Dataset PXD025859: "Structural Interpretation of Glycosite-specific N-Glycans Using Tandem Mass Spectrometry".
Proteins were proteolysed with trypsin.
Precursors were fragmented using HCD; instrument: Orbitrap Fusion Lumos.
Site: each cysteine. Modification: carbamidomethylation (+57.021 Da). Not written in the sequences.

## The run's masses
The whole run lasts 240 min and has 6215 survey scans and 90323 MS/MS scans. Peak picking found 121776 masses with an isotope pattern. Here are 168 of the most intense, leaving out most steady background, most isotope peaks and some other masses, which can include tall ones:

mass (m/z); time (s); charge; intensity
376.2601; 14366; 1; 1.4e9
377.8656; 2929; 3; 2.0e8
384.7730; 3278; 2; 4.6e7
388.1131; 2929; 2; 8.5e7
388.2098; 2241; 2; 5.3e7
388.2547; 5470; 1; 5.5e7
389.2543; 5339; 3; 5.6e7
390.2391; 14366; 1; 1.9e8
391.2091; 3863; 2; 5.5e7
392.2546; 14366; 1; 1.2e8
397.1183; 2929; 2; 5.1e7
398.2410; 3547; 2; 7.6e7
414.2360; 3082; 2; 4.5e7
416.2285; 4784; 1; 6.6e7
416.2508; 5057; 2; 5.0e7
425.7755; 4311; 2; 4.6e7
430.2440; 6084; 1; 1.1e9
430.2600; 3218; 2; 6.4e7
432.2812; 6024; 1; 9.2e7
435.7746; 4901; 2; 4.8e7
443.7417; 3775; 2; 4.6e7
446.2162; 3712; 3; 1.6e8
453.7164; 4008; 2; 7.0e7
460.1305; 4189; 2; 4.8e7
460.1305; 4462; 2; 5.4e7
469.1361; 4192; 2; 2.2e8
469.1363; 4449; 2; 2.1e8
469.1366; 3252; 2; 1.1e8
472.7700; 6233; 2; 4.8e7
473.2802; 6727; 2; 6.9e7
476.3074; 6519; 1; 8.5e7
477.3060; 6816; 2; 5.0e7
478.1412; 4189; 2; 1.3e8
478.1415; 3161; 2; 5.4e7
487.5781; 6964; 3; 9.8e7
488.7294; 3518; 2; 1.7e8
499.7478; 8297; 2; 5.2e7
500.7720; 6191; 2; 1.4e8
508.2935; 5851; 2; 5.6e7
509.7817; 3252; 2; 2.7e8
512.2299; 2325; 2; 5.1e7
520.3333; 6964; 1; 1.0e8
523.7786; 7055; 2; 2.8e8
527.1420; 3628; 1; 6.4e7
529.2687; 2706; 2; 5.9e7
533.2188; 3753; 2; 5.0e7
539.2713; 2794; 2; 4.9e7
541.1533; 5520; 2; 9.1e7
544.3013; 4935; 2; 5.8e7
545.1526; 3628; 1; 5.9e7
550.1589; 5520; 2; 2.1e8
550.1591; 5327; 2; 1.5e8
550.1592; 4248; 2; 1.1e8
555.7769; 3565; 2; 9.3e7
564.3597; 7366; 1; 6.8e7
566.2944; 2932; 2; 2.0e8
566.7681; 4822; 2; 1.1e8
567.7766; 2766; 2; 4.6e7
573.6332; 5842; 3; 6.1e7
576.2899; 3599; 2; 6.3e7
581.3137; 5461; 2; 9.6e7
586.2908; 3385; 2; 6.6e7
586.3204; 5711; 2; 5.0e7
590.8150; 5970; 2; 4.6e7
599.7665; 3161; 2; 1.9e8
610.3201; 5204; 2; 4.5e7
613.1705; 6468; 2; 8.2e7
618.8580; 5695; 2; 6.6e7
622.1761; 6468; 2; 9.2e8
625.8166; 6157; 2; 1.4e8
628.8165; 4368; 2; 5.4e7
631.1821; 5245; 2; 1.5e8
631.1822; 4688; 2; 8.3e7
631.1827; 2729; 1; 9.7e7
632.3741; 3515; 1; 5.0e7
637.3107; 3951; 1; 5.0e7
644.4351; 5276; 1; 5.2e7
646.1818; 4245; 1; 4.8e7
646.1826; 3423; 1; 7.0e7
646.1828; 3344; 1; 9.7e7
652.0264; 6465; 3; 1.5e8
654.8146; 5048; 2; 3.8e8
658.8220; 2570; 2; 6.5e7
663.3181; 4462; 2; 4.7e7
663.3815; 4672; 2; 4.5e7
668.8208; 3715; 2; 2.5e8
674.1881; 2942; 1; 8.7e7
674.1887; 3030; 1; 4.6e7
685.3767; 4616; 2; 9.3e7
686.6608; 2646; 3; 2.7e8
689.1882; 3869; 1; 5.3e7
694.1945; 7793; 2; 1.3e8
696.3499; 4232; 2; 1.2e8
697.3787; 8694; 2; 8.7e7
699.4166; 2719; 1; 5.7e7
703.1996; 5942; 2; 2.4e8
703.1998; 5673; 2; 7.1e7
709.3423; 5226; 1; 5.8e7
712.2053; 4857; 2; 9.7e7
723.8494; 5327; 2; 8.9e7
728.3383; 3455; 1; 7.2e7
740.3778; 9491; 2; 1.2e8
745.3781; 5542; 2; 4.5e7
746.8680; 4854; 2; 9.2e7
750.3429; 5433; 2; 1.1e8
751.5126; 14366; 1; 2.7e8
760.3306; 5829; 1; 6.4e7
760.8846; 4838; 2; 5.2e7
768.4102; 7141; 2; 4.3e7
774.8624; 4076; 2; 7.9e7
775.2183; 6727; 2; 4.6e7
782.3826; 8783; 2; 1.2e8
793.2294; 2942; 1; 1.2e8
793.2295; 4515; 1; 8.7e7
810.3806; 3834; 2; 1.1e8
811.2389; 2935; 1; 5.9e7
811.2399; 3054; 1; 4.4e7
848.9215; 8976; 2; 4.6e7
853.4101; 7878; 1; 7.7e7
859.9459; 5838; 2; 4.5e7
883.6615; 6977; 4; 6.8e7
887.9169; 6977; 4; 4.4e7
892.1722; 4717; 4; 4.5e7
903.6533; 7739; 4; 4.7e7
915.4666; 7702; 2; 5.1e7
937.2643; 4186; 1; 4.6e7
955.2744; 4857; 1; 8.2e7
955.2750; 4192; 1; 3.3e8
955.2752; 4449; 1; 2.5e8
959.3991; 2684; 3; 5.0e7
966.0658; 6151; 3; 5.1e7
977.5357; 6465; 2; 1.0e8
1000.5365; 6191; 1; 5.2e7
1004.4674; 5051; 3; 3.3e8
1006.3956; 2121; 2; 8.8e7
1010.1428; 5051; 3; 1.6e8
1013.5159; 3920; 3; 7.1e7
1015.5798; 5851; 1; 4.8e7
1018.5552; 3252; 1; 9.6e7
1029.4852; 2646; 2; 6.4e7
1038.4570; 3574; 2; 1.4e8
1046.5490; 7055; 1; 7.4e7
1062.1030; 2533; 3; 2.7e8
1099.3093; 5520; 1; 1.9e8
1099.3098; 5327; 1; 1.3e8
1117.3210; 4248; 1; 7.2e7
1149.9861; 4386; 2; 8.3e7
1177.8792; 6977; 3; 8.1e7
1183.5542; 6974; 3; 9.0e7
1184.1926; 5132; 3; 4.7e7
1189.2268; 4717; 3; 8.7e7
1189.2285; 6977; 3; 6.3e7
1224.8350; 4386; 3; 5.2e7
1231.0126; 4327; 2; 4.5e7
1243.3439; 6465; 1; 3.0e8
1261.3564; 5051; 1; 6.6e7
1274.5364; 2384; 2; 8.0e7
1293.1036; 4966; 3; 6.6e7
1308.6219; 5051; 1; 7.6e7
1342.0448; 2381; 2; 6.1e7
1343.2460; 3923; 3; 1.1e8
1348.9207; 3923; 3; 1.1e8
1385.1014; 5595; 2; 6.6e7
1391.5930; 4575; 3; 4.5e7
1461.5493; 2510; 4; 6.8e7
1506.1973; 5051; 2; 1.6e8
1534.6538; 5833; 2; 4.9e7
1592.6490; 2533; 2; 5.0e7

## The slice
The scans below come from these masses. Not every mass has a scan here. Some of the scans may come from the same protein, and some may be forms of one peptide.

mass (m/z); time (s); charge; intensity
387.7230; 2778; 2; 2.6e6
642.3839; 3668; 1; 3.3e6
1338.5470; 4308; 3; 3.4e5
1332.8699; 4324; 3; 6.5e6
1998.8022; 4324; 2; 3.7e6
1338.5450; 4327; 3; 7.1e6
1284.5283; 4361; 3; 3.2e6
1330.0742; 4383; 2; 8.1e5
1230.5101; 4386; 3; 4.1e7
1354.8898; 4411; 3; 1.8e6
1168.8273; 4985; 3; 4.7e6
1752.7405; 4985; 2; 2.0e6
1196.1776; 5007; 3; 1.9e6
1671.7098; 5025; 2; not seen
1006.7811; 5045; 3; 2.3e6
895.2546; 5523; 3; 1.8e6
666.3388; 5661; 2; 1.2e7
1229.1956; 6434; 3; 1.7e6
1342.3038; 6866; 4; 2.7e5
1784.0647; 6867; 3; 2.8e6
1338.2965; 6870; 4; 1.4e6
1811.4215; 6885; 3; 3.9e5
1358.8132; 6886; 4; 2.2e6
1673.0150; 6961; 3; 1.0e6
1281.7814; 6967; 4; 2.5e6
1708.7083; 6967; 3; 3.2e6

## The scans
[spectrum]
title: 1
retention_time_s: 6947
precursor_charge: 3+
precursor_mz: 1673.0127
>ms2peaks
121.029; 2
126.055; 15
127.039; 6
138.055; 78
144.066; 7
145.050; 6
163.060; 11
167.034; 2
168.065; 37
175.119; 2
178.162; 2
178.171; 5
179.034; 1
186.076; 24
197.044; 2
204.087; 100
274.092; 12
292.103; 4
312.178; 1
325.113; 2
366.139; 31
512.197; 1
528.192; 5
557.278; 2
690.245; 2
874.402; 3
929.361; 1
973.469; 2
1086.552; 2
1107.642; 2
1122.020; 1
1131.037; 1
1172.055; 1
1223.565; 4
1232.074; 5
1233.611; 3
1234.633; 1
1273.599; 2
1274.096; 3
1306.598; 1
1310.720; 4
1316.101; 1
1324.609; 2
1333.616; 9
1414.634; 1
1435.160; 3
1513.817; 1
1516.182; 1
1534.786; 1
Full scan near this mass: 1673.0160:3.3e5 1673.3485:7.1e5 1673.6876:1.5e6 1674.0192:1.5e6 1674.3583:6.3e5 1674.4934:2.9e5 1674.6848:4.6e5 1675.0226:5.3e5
Peptide: NTDGTYNYTSLFLVNSSAHR and an N-glycan of composition HexNAc6Hex5Fuc1NeuAc2 (+2756.989 Da), position not fixed by the fragments - 90%
From: Tyrosine-protein phosphatase non-receptor type substrate 1 (Sirpa, P97797)
Assigned peaks:
138.055	HexNAc fragment
144.066	HexNAc fragment
168.065	HexNAc-2H2O
175.119	y1
186.076	HexNAc-H2O
204.087	HexNAc
274.092	NeuAc-H2O
292.103	NeuAc
312.178	y2
366.139	HexHexNAc
512.197	HexHexNAcFuc
528.192	Hex2HexNAc
557.278	y5
929.361	b8
1232.074	Y1++
1333.616	Y2++
1414.634	Y3++

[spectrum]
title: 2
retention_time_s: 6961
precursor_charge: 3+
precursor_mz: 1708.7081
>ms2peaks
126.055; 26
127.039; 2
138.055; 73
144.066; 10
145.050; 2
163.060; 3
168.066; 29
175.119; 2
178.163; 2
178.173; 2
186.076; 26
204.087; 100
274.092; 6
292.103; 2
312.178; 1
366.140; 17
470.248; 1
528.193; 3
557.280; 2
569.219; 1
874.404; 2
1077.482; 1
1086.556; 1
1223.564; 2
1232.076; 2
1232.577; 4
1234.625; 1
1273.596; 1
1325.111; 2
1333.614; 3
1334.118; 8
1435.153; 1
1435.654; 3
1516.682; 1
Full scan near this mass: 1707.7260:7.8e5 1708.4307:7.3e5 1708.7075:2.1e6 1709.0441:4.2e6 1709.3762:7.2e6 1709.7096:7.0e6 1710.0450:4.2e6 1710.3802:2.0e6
Peptide: NTDGTYNYTSLFLVNSSAHR with an N-glycan of about 2864 Da, composition not settled - 90%
From: Tyrosine-protein phosphatase non-receptor type substrate 1 (Sirpa, P97797)
Assigned peaks:
138.055	HexNAc fragment
144.066	HexNAc fragment
168.066	HexNAc-2H2O
175.119	y1
186.076	HexNAc-H2O
204.087	HexNAc
312.178	y2
366.140	HexHexNAc
470.248	y4
528.193	Hex2HexNAc
557.280	y5
1232.076	Y1++
1232.577	Y1++ isotope
1333.614	Y2++
1334.118	Y2++ isotope

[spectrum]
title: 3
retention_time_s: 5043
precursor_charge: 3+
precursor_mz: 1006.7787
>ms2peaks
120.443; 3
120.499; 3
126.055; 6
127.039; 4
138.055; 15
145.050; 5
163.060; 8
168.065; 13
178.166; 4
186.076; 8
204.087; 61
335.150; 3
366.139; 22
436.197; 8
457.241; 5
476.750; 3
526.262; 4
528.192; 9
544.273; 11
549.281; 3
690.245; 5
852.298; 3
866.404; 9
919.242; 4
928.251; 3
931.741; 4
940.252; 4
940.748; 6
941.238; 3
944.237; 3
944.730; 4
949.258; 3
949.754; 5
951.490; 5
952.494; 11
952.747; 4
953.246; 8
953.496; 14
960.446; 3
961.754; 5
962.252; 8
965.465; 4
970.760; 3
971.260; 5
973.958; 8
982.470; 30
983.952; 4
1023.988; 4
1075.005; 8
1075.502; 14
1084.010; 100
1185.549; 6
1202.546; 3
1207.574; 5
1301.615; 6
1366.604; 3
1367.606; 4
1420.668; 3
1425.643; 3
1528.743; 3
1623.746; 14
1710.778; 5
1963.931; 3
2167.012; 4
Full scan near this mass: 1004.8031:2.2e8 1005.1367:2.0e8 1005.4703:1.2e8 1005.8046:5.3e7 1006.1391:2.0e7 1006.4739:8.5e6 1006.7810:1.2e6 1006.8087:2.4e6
Peptide: VTQQSPTSMNQVN[Glycan:HexNAc2Hex4]LTCR - 90%
From: Tyrosine-protein phosphatase non-receptor type substrate 1 (Sirpa, P97797)
Assigned peaks:
138.055	HexNAc fragment
168.065	HexNAc-2H2O
186.076	HexNAc-H2O
204.087	HexNAc
335.150	y2
366.139	HexHexNAc
436.197	y3
457.241	b4
526.262	b5-H2O
528.192	Hex2HexNAc
544.273	b5
549.281	y4
952.747	Y5+++
960.446	b9
982.470	Y0++
1084.010	Y1++
1185.549	Y2++
1202.546	b11
1301.615	b12
1420.668	y12
1528.743	b14
1963.931	Y0
2167.012	Y1

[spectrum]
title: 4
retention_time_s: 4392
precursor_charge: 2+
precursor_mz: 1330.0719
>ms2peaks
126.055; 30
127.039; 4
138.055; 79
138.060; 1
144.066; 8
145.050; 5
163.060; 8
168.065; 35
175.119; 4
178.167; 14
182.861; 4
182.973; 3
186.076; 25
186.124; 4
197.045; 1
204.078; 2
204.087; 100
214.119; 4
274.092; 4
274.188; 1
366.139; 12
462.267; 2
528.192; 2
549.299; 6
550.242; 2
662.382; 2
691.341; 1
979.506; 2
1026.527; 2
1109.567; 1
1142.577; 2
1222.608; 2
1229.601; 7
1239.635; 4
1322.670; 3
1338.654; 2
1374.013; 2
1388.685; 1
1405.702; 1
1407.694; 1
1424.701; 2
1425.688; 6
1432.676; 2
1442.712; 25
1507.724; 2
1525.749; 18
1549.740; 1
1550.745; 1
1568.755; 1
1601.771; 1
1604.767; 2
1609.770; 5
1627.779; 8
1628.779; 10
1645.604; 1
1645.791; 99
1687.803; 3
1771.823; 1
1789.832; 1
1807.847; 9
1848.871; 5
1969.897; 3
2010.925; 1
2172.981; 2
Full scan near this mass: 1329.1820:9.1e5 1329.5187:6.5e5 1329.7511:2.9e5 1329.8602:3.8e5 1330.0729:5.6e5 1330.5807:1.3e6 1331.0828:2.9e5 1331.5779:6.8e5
Peptide: NVSYNISSTVR with an N-glycan of composition HexNAc3Hex5 (+1419.502 Da) (unlocalised) - 90%
From: Tyrosine-protein phosphatase non-receptor type substrate 1 (Sirpa, P97797)
Assigned peaks:
138.055	HexNAc fragment
144.066	HexNAc fragment
168.065	HexNAc-2H2O
175.119	y1
186.076	HexNAc-H2O
186.124	a2
204.087	HexNAc
214.119	b2
274.188	y2
366.139	HexHexNAc
462.267	y4
528.192	Hex2HexNAc
549.299	y5
662.382	y6
691.341	b6
1026.527	y9
1239.635	Y0
1442.712	Y1
1645.791	Y2
1807.847	Y3
1969.897	Y4

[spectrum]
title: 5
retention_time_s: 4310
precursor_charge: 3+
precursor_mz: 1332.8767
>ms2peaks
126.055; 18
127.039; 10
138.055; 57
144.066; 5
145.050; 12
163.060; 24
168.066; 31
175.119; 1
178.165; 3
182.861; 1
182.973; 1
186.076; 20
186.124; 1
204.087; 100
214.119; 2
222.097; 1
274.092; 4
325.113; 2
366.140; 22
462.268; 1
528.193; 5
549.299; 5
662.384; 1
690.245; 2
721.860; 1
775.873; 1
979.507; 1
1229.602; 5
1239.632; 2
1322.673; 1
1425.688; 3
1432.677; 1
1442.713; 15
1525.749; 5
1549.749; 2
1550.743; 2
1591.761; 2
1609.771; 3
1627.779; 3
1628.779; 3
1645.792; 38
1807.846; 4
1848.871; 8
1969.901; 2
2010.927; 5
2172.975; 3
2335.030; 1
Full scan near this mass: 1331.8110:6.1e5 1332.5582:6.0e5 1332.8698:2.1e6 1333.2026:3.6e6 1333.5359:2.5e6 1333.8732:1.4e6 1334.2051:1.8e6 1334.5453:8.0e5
Peptide: NVSYNISSTVR plus an N-glycan near 2757 Da; its composition is open - 90%
From: Tyrosine-protein phosphatase non-receptor type substrate 1 (Sirpa, P97797)
Assigned peaks:
138.055	HexNAc fragment
144.066	HexNAc fragment
168.066	HexNAc-2H2O
175.119	y1
186.076	HexNAc-H2O
186.124	a2
204.087	HexNAc
214.119	b2
274.092	NeuAc-H2O
366.140	HexHexNAc
462.268	y4
528.193	Hex2HexNAc
549.299	y5
662.384	y6
721.860	Y1++
1239.632	Y0
1442.713	Y1
1645.792	Y2
1807.846	Y3
1969.901	Y4

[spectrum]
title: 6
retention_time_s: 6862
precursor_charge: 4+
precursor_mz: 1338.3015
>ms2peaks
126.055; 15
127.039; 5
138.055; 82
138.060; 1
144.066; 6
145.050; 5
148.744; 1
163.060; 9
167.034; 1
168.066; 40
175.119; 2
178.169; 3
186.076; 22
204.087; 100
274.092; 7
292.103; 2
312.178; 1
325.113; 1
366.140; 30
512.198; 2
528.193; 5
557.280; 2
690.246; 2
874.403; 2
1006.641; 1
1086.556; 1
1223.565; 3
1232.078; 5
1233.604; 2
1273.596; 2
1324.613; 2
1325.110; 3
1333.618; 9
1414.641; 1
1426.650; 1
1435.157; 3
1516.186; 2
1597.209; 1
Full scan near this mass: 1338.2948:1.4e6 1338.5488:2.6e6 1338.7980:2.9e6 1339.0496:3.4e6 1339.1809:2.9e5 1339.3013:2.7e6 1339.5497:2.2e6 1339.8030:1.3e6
Peptide: unidentified

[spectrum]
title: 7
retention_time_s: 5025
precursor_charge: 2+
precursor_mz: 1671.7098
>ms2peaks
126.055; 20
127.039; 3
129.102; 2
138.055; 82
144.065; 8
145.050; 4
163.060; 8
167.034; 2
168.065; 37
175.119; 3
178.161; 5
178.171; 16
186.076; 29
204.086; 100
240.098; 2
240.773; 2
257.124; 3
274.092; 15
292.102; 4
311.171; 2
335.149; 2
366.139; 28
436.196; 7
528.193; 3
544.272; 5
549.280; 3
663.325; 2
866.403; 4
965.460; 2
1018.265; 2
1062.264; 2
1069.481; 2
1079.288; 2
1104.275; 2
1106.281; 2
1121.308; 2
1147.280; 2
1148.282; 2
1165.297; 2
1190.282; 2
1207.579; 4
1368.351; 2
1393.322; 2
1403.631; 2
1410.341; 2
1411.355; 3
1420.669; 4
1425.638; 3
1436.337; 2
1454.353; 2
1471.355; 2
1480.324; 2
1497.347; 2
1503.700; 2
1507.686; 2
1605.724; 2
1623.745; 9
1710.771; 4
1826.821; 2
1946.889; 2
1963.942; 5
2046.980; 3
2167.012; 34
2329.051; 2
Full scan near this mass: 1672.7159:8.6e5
Peptide: VTQQSPTSMNQVNLTCR with an N-glycan of about 1378 Da, composition not settled - 90%
From: Tyrosine-protein phosphatase non-receptor type substrate 1 (Sirpa, P97797)
Assigned peaks:
138.055	HexNAc fragment
144.065	HexNAc fragment
168.065	HexNAc-2H2O
175.119	y1
186.076	HexNAc-H2O
204.086	HexNAc
257.124	int QQ
311.171	b3-H2O
335.149	y2
366.139	HexHexNAc
436.196	y3
528.193	Hex2HexNAc
544.272	b5
549.280	y4
663.325	y5
1403.631	y12-NH3
1420.669	y12
1507.686	y13
1963.942	Y0
2167.012	Y1

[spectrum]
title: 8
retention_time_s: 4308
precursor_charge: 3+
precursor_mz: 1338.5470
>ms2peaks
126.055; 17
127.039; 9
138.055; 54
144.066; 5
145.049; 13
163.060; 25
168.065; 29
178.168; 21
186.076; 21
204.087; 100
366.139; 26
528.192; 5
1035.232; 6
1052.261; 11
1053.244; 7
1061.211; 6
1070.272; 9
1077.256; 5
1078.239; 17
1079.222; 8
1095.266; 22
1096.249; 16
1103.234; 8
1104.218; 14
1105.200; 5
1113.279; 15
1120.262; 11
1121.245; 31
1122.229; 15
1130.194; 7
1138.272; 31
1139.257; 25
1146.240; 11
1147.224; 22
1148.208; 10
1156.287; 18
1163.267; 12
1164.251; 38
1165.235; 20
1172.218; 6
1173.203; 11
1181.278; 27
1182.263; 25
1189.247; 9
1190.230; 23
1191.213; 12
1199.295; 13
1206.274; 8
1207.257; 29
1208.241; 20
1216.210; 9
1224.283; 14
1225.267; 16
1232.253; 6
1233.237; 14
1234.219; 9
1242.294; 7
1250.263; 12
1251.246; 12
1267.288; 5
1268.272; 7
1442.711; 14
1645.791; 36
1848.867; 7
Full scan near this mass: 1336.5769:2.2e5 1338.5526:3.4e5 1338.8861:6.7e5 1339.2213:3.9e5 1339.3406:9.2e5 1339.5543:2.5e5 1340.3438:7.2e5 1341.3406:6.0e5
Peptide: no peptide assigned

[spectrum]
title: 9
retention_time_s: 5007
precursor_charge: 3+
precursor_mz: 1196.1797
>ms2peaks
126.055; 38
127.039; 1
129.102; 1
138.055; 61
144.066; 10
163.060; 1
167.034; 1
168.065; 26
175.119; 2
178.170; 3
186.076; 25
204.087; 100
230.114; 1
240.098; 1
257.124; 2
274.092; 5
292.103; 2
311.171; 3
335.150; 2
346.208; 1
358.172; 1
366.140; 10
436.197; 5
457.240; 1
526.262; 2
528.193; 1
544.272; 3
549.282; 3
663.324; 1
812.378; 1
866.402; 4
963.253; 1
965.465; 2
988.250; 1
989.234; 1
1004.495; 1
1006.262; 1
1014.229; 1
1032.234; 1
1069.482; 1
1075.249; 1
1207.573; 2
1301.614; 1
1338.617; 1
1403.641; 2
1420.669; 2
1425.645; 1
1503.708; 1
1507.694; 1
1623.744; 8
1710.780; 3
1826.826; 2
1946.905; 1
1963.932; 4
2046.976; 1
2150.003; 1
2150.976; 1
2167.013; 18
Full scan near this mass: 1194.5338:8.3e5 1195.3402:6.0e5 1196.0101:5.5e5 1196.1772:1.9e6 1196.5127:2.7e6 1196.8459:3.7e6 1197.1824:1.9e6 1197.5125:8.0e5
Peptide: VTQQSPTSMNQVNLTCR with an N-glycan of about 1623 Da, composition not settled - 90%
From: Tyrosine-protein phosphatase non-receptor type substrate 1 (Sirpa, P97797)
Assigned peaks:
138.055	HexNAc fragment
144.066	HexNAc fragment
168.065	HexNAc-2H2O
175.119	y1
186.076	HexNAc-H2O
204.087	HexNAc
230.114	int TQ
257.124	int QQ
311.171	b3-H2O
335.150	y2
358.172	int TQQ
366.140	HexHexNAc
436.197	y3
457.240	b4
526.262	b5-H2O
528.193	Hex2HexNAc
544.272	b5
549.282	y4
663.324	y5
812.378	b8-NH3
1004.495	y8
1301.614	b12
1403.641	y12-NH3
1420.669	y12
1507.694	y13
1963.932	Y0
2167.013	Y1

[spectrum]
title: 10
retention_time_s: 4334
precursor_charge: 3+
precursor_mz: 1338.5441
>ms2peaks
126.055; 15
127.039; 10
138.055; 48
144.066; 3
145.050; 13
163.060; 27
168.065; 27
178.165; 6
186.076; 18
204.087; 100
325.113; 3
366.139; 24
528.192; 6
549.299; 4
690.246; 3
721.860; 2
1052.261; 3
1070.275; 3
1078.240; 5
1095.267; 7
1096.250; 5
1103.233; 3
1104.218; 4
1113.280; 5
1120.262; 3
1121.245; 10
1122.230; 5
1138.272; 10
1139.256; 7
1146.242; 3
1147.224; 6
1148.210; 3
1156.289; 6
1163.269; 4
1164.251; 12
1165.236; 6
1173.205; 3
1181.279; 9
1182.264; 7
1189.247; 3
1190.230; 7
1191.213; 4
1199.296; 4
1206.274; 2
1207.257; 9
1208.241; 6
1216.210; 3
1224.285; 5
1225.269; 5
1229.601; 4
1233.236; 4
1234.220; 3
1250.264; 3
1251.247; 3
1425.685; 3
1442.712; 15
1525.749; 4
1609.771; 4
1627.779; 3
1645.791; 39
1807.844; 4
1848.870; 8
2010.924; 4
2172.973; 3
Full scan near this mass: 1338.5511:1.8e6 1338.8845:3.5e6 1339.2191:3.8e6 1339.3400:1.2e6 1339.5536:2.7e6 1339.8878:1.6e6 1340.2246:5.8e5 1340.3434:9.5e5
Peptide: no reliable match

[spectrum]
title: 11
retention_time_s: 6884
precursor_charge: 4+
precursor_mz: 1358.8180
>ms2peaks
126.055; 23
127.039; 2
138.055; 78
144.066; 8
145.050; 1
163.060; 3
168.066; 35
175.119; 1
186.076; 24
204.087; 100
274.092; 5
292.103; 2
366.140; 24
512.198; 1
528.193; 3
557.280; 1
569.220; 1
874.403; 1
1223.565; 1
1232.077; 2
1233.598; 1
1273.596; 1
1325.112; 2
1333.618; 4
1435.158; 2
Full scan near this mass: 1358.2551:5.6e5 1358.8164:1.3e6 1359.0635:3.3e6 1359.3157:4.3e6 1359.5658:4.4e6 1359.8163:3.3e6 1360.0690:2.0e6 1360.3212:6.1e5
Peptide: unidentified

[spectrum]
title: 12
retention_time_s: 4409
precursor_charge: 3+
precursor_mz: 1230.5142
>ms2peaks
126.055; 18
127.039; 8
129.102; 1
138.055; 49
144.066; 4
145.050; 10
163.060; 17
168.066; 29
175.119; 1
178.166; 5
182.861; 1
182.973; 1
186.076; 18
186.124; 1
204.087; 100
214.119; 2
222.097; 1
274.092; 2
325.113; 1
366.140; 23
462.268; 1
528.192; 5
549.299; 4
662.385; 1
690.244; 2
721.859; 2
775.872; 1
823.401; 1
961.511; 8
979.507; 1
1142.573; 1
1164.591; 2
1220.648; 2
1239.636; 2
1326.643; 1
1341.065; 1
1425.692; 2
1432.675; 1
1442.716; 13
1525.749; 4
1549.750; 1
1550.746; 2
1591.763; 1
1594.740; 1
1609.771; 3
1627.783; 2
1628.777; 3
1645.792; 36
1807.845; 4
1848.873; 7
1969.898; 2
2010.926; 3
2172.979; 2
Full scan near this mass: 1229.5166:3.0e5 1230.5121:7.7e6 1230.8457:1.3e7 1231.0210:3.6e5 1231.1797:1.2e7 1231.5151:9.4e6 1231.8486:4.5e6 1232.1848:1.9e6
Peptide: NVSYNISSTVR carrying about 2450 Da of N-glycan of unsettled composition - 90%
From: Tyrosine-protein phosphatase non-receptor type substrate 1 (Sirpa, P97797)
Assigned peaks:
138.055	HexNAc fragment
144.066	HexNAc fragment
168.066	HexNAc-2H2O
175.119	y1
186.076	HexNAc-H2O
186.124	a2
204.087	HexNAc
214.119	b2
274.092	NeuAc-H2O
366.140	HexHexNAc
462.268	y4
528.192	Hex2HexNAc
549.299	y5
662.385	y6
721.859	Y1++
823.401	Y2++
1239.636	Y0
1442.716	Y1
1645.792	Y2
1807.845	Y3
1969.898	Y4

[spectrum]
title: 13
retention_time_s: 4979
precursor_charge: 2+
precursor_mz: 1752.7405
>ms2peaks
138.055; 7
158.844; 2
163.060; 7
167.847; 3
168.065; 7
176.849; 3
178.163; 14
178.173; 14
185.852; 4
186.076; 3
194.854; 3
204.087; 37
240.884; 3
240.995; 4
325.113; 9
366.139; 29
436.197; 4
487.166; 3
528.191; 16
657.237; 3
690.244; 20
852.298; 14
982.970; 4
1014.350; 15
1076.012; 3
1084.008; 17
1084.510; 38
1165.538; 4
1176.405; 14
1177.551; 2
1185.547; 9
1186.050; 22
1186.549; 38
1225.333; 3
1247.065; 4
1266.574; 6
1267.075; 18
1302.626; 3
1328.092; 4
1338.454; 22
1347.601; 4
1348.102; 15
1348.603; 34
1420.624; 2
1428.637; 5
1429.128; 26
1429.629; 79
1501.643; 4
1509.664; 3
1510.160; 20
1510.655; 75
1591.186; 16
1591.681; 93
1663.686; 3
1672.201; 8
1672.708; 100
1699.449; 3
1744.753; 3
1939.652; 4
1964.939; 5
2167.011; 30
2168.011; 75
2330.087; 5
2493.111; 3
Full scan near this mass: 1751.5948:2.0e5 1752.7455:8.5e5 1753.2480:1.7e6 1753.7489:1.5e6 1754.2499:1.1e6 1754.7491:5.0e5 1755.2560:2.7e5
Peptide: no reliable match

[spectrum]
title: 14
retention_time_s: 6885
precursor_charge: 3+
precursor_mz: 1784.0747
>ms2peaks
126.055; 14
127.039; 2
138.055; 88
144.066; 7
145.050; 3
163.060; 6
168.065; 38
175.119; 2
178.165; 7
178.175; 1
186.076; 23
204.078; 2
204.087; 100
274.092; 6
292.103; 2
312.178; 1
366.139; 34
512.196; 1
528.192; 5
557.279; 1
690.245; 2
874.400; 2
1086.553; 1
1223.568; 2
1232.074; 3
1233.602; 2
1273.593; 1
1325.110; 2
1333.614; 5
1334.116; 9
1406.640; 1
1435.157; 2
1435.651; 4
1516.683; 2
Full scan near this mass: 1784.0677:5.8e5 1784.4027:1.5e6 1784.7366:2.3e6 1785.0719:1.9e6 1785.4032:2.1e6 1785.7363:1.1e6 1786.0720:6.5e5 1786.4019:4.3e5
Peptide: unidentified

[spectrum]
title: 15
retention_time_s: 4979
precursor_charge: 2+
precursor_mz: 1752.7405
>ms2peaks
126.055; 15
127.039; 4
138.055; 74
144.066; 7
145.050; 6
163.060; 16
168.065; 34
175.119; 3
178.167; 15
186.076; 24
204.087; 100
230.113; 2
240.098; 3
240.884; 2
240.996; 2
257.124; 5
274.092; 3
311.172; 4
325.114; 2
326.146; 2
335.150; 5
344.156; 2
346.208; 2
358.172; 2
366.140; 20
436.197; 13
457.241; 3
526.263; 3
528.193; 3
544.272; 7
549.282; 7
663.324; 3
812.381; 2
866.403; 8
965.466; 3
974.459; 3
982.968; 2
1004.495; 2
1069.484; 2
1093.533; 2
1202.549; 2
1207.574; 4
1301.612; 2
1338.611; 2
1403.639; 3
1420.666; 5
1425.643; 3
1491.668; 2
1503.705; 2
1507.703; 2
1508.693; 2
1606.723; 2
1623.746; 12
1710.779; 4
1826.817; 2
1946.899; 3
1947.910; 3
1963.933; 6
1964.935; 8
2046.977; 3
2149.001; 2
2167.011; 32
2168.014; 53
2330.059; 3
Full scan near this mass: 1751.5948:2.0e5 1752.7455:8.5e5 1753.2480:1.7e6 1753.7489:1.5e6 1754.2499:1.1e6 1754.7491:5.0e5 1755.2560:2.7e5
Peptide: VTQQSPTSMNQVNLTCR, glycosylated (about 1541 Da of glycan, composition uncertain) - 90%
From: Tyrosine-protein phosphatase non-receptor type substrate 1 (Sirpa, P97797)
Assigned peaks:
138.055	HexNAc fragment
144.066	HexNAc fragment
168.065	HexNAc-2H2O
175.119	y1
186.076	HexNAc-H2O
204.087	HexNAc
230.113	int TQ
257.124	int QQ
311.172	b3-H2O
326.146	int QQS-H2O
335.150	y2
344.156	int QQS
358.172	int TQQ
366.140	HexHexNAc
436.197	y3
457.241	b4
526.263	b5-H2O
528.193	Hex2HexNAc
544.272	b5
549.282	y4
663.324	y5
812.381	b8-NH3
1004.495	y8
1202.549	b11
1301.612	b12
1403.639	y12-NH3
1420.666	y12
1507.703	y13
1963.933	Y0
1964.935	Y0 isotope
2167.011	Y1
2168.014	Y1 isotope

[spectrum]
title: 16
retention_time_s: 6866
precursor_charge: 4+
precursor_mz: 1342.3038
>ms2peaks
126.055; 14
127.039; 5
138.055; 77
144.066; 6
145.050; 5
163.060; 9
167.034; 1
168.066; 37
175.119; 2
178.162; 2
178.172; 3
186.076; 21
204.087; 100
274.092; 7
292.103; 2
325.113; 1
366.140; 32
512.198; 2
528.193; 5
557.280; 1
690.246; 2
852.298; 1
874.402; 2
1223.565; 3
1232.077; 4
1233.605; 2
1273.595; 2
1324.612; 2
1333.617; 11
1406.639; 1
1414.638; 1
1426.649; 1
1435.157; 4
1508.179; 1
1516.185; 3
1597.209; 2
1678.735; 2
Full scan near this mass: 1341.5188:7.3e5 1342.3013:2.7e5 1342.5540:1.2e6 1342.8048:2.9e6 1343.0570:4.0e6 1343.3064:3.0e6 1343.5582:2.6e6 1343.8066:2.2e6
Peptide: unassigned

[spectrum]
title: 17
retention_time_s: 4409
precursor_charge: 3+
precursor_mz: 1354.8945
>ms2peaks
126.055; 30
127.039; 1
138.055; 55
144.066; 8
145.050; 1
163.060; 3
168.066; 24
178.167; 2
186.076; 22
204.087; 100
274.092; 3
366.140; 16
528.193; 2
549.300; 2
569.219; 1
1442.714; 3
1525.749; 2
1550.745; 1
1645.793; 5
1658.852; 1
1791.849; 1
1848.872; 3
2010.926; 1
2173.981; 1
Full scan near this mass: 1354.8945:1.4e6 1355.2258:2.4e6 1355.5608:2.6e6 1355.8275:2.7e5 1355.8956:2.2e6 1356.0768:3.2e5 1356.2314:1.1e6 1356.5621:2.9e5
Peptide: no peptide assigned

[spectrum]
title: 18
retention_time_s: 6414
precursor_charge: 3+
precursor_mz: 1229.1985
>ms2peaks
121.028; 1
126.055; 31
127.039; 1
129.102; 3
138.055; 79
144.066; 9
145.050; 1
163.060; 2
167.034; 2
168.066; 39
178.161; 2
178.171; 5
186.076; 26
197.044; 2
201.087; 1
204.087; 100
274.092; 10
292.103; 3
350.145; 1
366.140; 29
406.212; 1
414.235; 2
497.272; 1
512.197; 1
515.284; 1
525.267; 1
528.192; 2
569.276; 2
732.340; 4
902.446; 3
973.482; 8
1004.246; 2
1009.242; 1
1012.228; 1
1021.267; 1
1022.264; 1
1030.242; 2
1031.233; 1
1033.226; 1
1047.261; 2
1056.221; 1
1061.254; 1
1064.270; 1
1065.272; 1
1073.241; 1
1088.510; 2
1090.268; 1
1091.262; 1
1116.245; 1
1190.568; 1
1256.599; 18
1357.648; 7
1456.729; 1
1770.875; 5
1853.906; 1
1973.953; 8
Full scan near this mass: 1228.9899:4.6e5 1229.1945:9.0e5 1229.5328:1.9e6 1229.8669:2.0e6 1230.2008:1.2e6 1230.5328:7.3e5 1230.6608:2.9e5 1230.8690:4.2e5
Peptide: ISNVTPADAGIYYCVK plus an N-glycan near 1915 Da; its composition is open - 90%
From: Tyrosine-protein phosphatase non-receptor type substrate 1 (Sirpa, P97797)
Assigned peaks:
129.102	y1-H2O
138.055	HexNAc fragment
144.066	HexNAc fragment
168.066	HexNAc-2H2O
186.076	HexNAc-H2O
204.087	HexNAc
366.140	HexHexNAc
406.212	y3
414.235	b4
497.272	b5-H2O
512.197	HexHexNAcFuc
515.284	b5
525.267	int PADAGI
528.192	Hex2HexNAc
569.276	y4
732.340	y5
902.446	y7
973.482	y8
1088.510	y9
1256.599	y11
1357.648	y12
1456.729	y13
1770.875	Y0
1973.953	Y1

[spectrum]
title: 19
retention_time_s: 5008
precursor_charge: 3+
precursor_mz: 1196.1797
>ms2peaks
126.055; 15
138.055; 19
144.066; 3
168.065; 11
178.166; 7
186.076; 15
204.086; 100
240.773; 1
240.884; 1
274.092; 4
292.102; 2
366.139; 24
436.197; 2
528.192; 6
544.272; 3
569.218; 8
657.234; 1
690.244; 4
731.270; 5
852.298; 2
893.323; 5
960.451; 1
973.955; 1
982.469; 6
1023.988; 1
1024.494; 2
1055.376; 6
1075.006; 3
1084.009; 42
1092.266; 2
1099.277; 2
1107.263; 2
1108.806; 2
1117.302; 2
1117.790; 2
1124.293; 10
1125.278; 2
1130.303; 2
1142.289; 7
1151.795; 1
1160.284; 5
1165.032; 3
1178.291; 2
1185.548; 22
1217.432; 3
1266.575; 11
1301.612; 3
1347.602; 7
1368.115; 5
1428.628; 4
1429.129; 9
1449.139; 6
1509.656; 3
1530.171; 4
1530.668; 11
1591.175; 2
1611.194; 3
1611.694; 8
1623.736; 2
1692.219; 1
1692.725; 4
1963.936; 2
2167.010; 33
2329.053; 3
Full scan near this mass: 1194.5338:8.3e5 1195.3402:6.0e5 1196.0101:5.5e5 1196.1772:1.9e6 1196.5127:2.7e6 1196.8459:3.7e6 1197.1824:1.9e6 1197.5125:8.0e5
Peptide: VTQQSPTSMNQVNLTCR, glycosylated (about 1623 Da of glycan, composition uncertain) - 90%
From: Tyrosine-protein phosphatase non-receptor type substrate 1 (Sirpa, P97797)
Assigned peaks:
138.055	HexNAc fragment
144.066	HexNAc fragment
168.065	HexNAc-2H2O
186.076	HexNAc-H2O
204.086	HexNAc
366.139	HexHexNAc
436.197	y3
528.192	Hex2HexNAc
544.272	b5
960.451	b9
982.469	Y0++
1084.009	Y1++
1185.548	Y2++
1266.575	Y3++
1301.612	b12
1347.602	Y4++
1428.628	Y5++
1429.129	Y5++ isotope
1963.936	Y0
2167.010	Y1

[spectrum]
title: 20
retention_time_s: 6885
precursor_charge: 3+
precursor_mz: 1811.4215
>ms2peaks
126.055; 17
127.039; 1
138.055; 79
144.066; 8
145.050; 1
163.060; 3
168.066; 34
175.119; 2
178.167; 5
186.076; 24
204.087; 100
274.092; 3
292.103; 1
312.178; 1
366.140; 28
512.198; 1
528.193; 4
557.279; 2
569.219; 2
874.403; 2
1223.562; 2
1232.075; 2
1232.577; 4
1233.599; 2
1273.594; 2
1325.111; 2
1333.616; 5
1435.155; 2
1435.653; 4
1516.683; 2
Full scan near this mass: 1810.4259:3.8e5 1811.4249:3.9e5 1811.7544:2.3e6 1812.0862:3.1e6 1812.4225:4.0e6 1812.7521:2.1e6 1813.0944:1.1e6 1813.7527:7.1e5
Peptide: no confident match

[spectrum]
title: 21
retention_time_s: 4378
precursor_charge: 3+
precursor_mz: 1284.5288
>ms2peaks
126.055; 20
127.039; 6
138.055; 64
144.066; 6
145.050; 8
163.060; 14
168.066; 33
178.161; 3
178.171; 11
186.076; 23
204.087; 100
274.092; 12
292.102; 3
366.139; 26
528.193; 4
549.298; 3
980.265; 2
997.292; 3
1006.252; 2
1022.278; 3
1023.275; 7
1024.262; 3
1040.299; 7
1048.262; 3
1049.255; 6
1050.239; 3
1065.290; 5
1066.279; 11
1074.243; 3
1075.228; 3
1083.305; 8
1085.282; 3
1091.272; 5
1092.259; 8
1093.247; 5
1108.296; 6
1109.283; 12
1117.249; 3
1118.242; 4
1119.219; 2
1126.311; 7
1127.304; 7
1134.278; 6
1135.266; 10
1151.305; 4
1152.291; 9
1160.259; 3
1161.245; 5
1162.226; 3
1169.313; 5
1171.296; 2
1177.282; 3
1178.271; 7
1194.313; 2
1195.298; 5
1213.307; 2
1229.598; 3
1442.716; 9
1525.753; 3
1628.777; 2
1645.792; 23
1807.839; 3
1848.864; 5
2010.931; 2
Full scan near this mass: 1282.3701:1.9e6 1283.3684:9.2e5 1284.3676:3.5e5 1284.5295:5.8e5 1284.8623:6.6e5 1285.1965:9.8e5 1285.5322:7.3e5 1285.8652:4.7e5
Peptide: not identified

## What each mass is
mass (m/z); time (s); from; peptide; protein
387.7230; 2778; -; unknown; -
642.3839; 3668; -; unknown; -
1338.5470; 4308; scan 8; unknown; -
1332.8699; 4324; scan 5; NVSYNISSTVR with an N-glycan of about 2757 Da, composition not settled; Sirpa
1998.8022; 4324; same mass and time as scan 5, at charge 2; NVSYNISSTVR, glycosylated (about 2757 Da of glycan, composition uncertain); Sirpa
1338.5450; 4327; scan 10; unknown; -
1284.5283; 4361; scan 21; unknown; -
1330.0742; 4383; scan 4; NVSYNISSTVR plus an N-glycan of composition HexNAc3Hex5 (+1419.502 Da), site not determined; Sirpa
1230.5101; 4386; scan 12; NVSYNISSTVR plus an N-glycan near 2450 Da; its composition is open; Sirpa
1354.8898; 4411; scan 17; unknown; -
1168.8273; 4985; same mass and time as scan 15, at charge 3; VTQQSPTSMNQVNLTCR with an N-glycan of about 1541 Da, composition not settled; Sirpa
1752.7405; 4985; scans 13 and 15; VTQQSPTSMNQVNLTCR, glycosylated (about 1541 Da of glycan, composition uncertain); Sirpa
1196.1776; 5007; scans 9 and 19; VTQQSPTSMNQVNLTCR plus an N-glycan near 1623 Da; its composition is open; Sirpa
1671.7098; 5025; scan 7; VTQQSPTSMNQVNLTCR, glycosylated (about 1378 Da of glycan, composition uncertain); Sirpa
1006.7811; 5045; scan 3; VTQQSPTSMNQVN[Glycan:HexNAc2Hex4]LTCR; Sirpa
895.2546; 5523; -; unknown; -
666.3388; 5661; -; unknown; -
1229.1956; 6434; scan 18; ISNVTPADAGIYYCVK plus an N-glycan near 1915 Da; its composition is open; Sirpa
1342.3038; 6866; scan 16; unknown; -
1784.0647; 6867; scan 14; unknown; -
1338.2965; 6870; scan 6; unknown; -
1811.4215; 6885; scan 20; unknown; -
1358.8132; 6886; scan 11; unknown; -
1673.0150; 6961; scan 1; NTDGTYNYTSLFLVNSSAHR with an N-glycan of composition HexNAc6Hex5Fuc1NeuAc2 (+2756.989 Da); the site is not settled; Sirpa
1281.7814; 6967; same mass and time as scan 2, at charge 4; NTDGTYNYTSLFLVNSSAHR with an N-glycan of about 2864 Da, composition not settled; Sirpa
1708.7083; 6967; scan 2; NTDGTYNYTSLFLVNSSAHR plus an N-glycan near 2864 Da; its composition is open; Sirpa

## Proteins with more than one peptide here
- Scans 1, 2, 3, 4, 5, 7, 9, 12, 15, 18 and 19: 4 peptides of Tyrosine-protein phosphatase non-receptor type substrate 1 (Sirpa, P97797). These scans cover residues 108-123, 205-215, 259-275 and 306-325 of its 513 residues.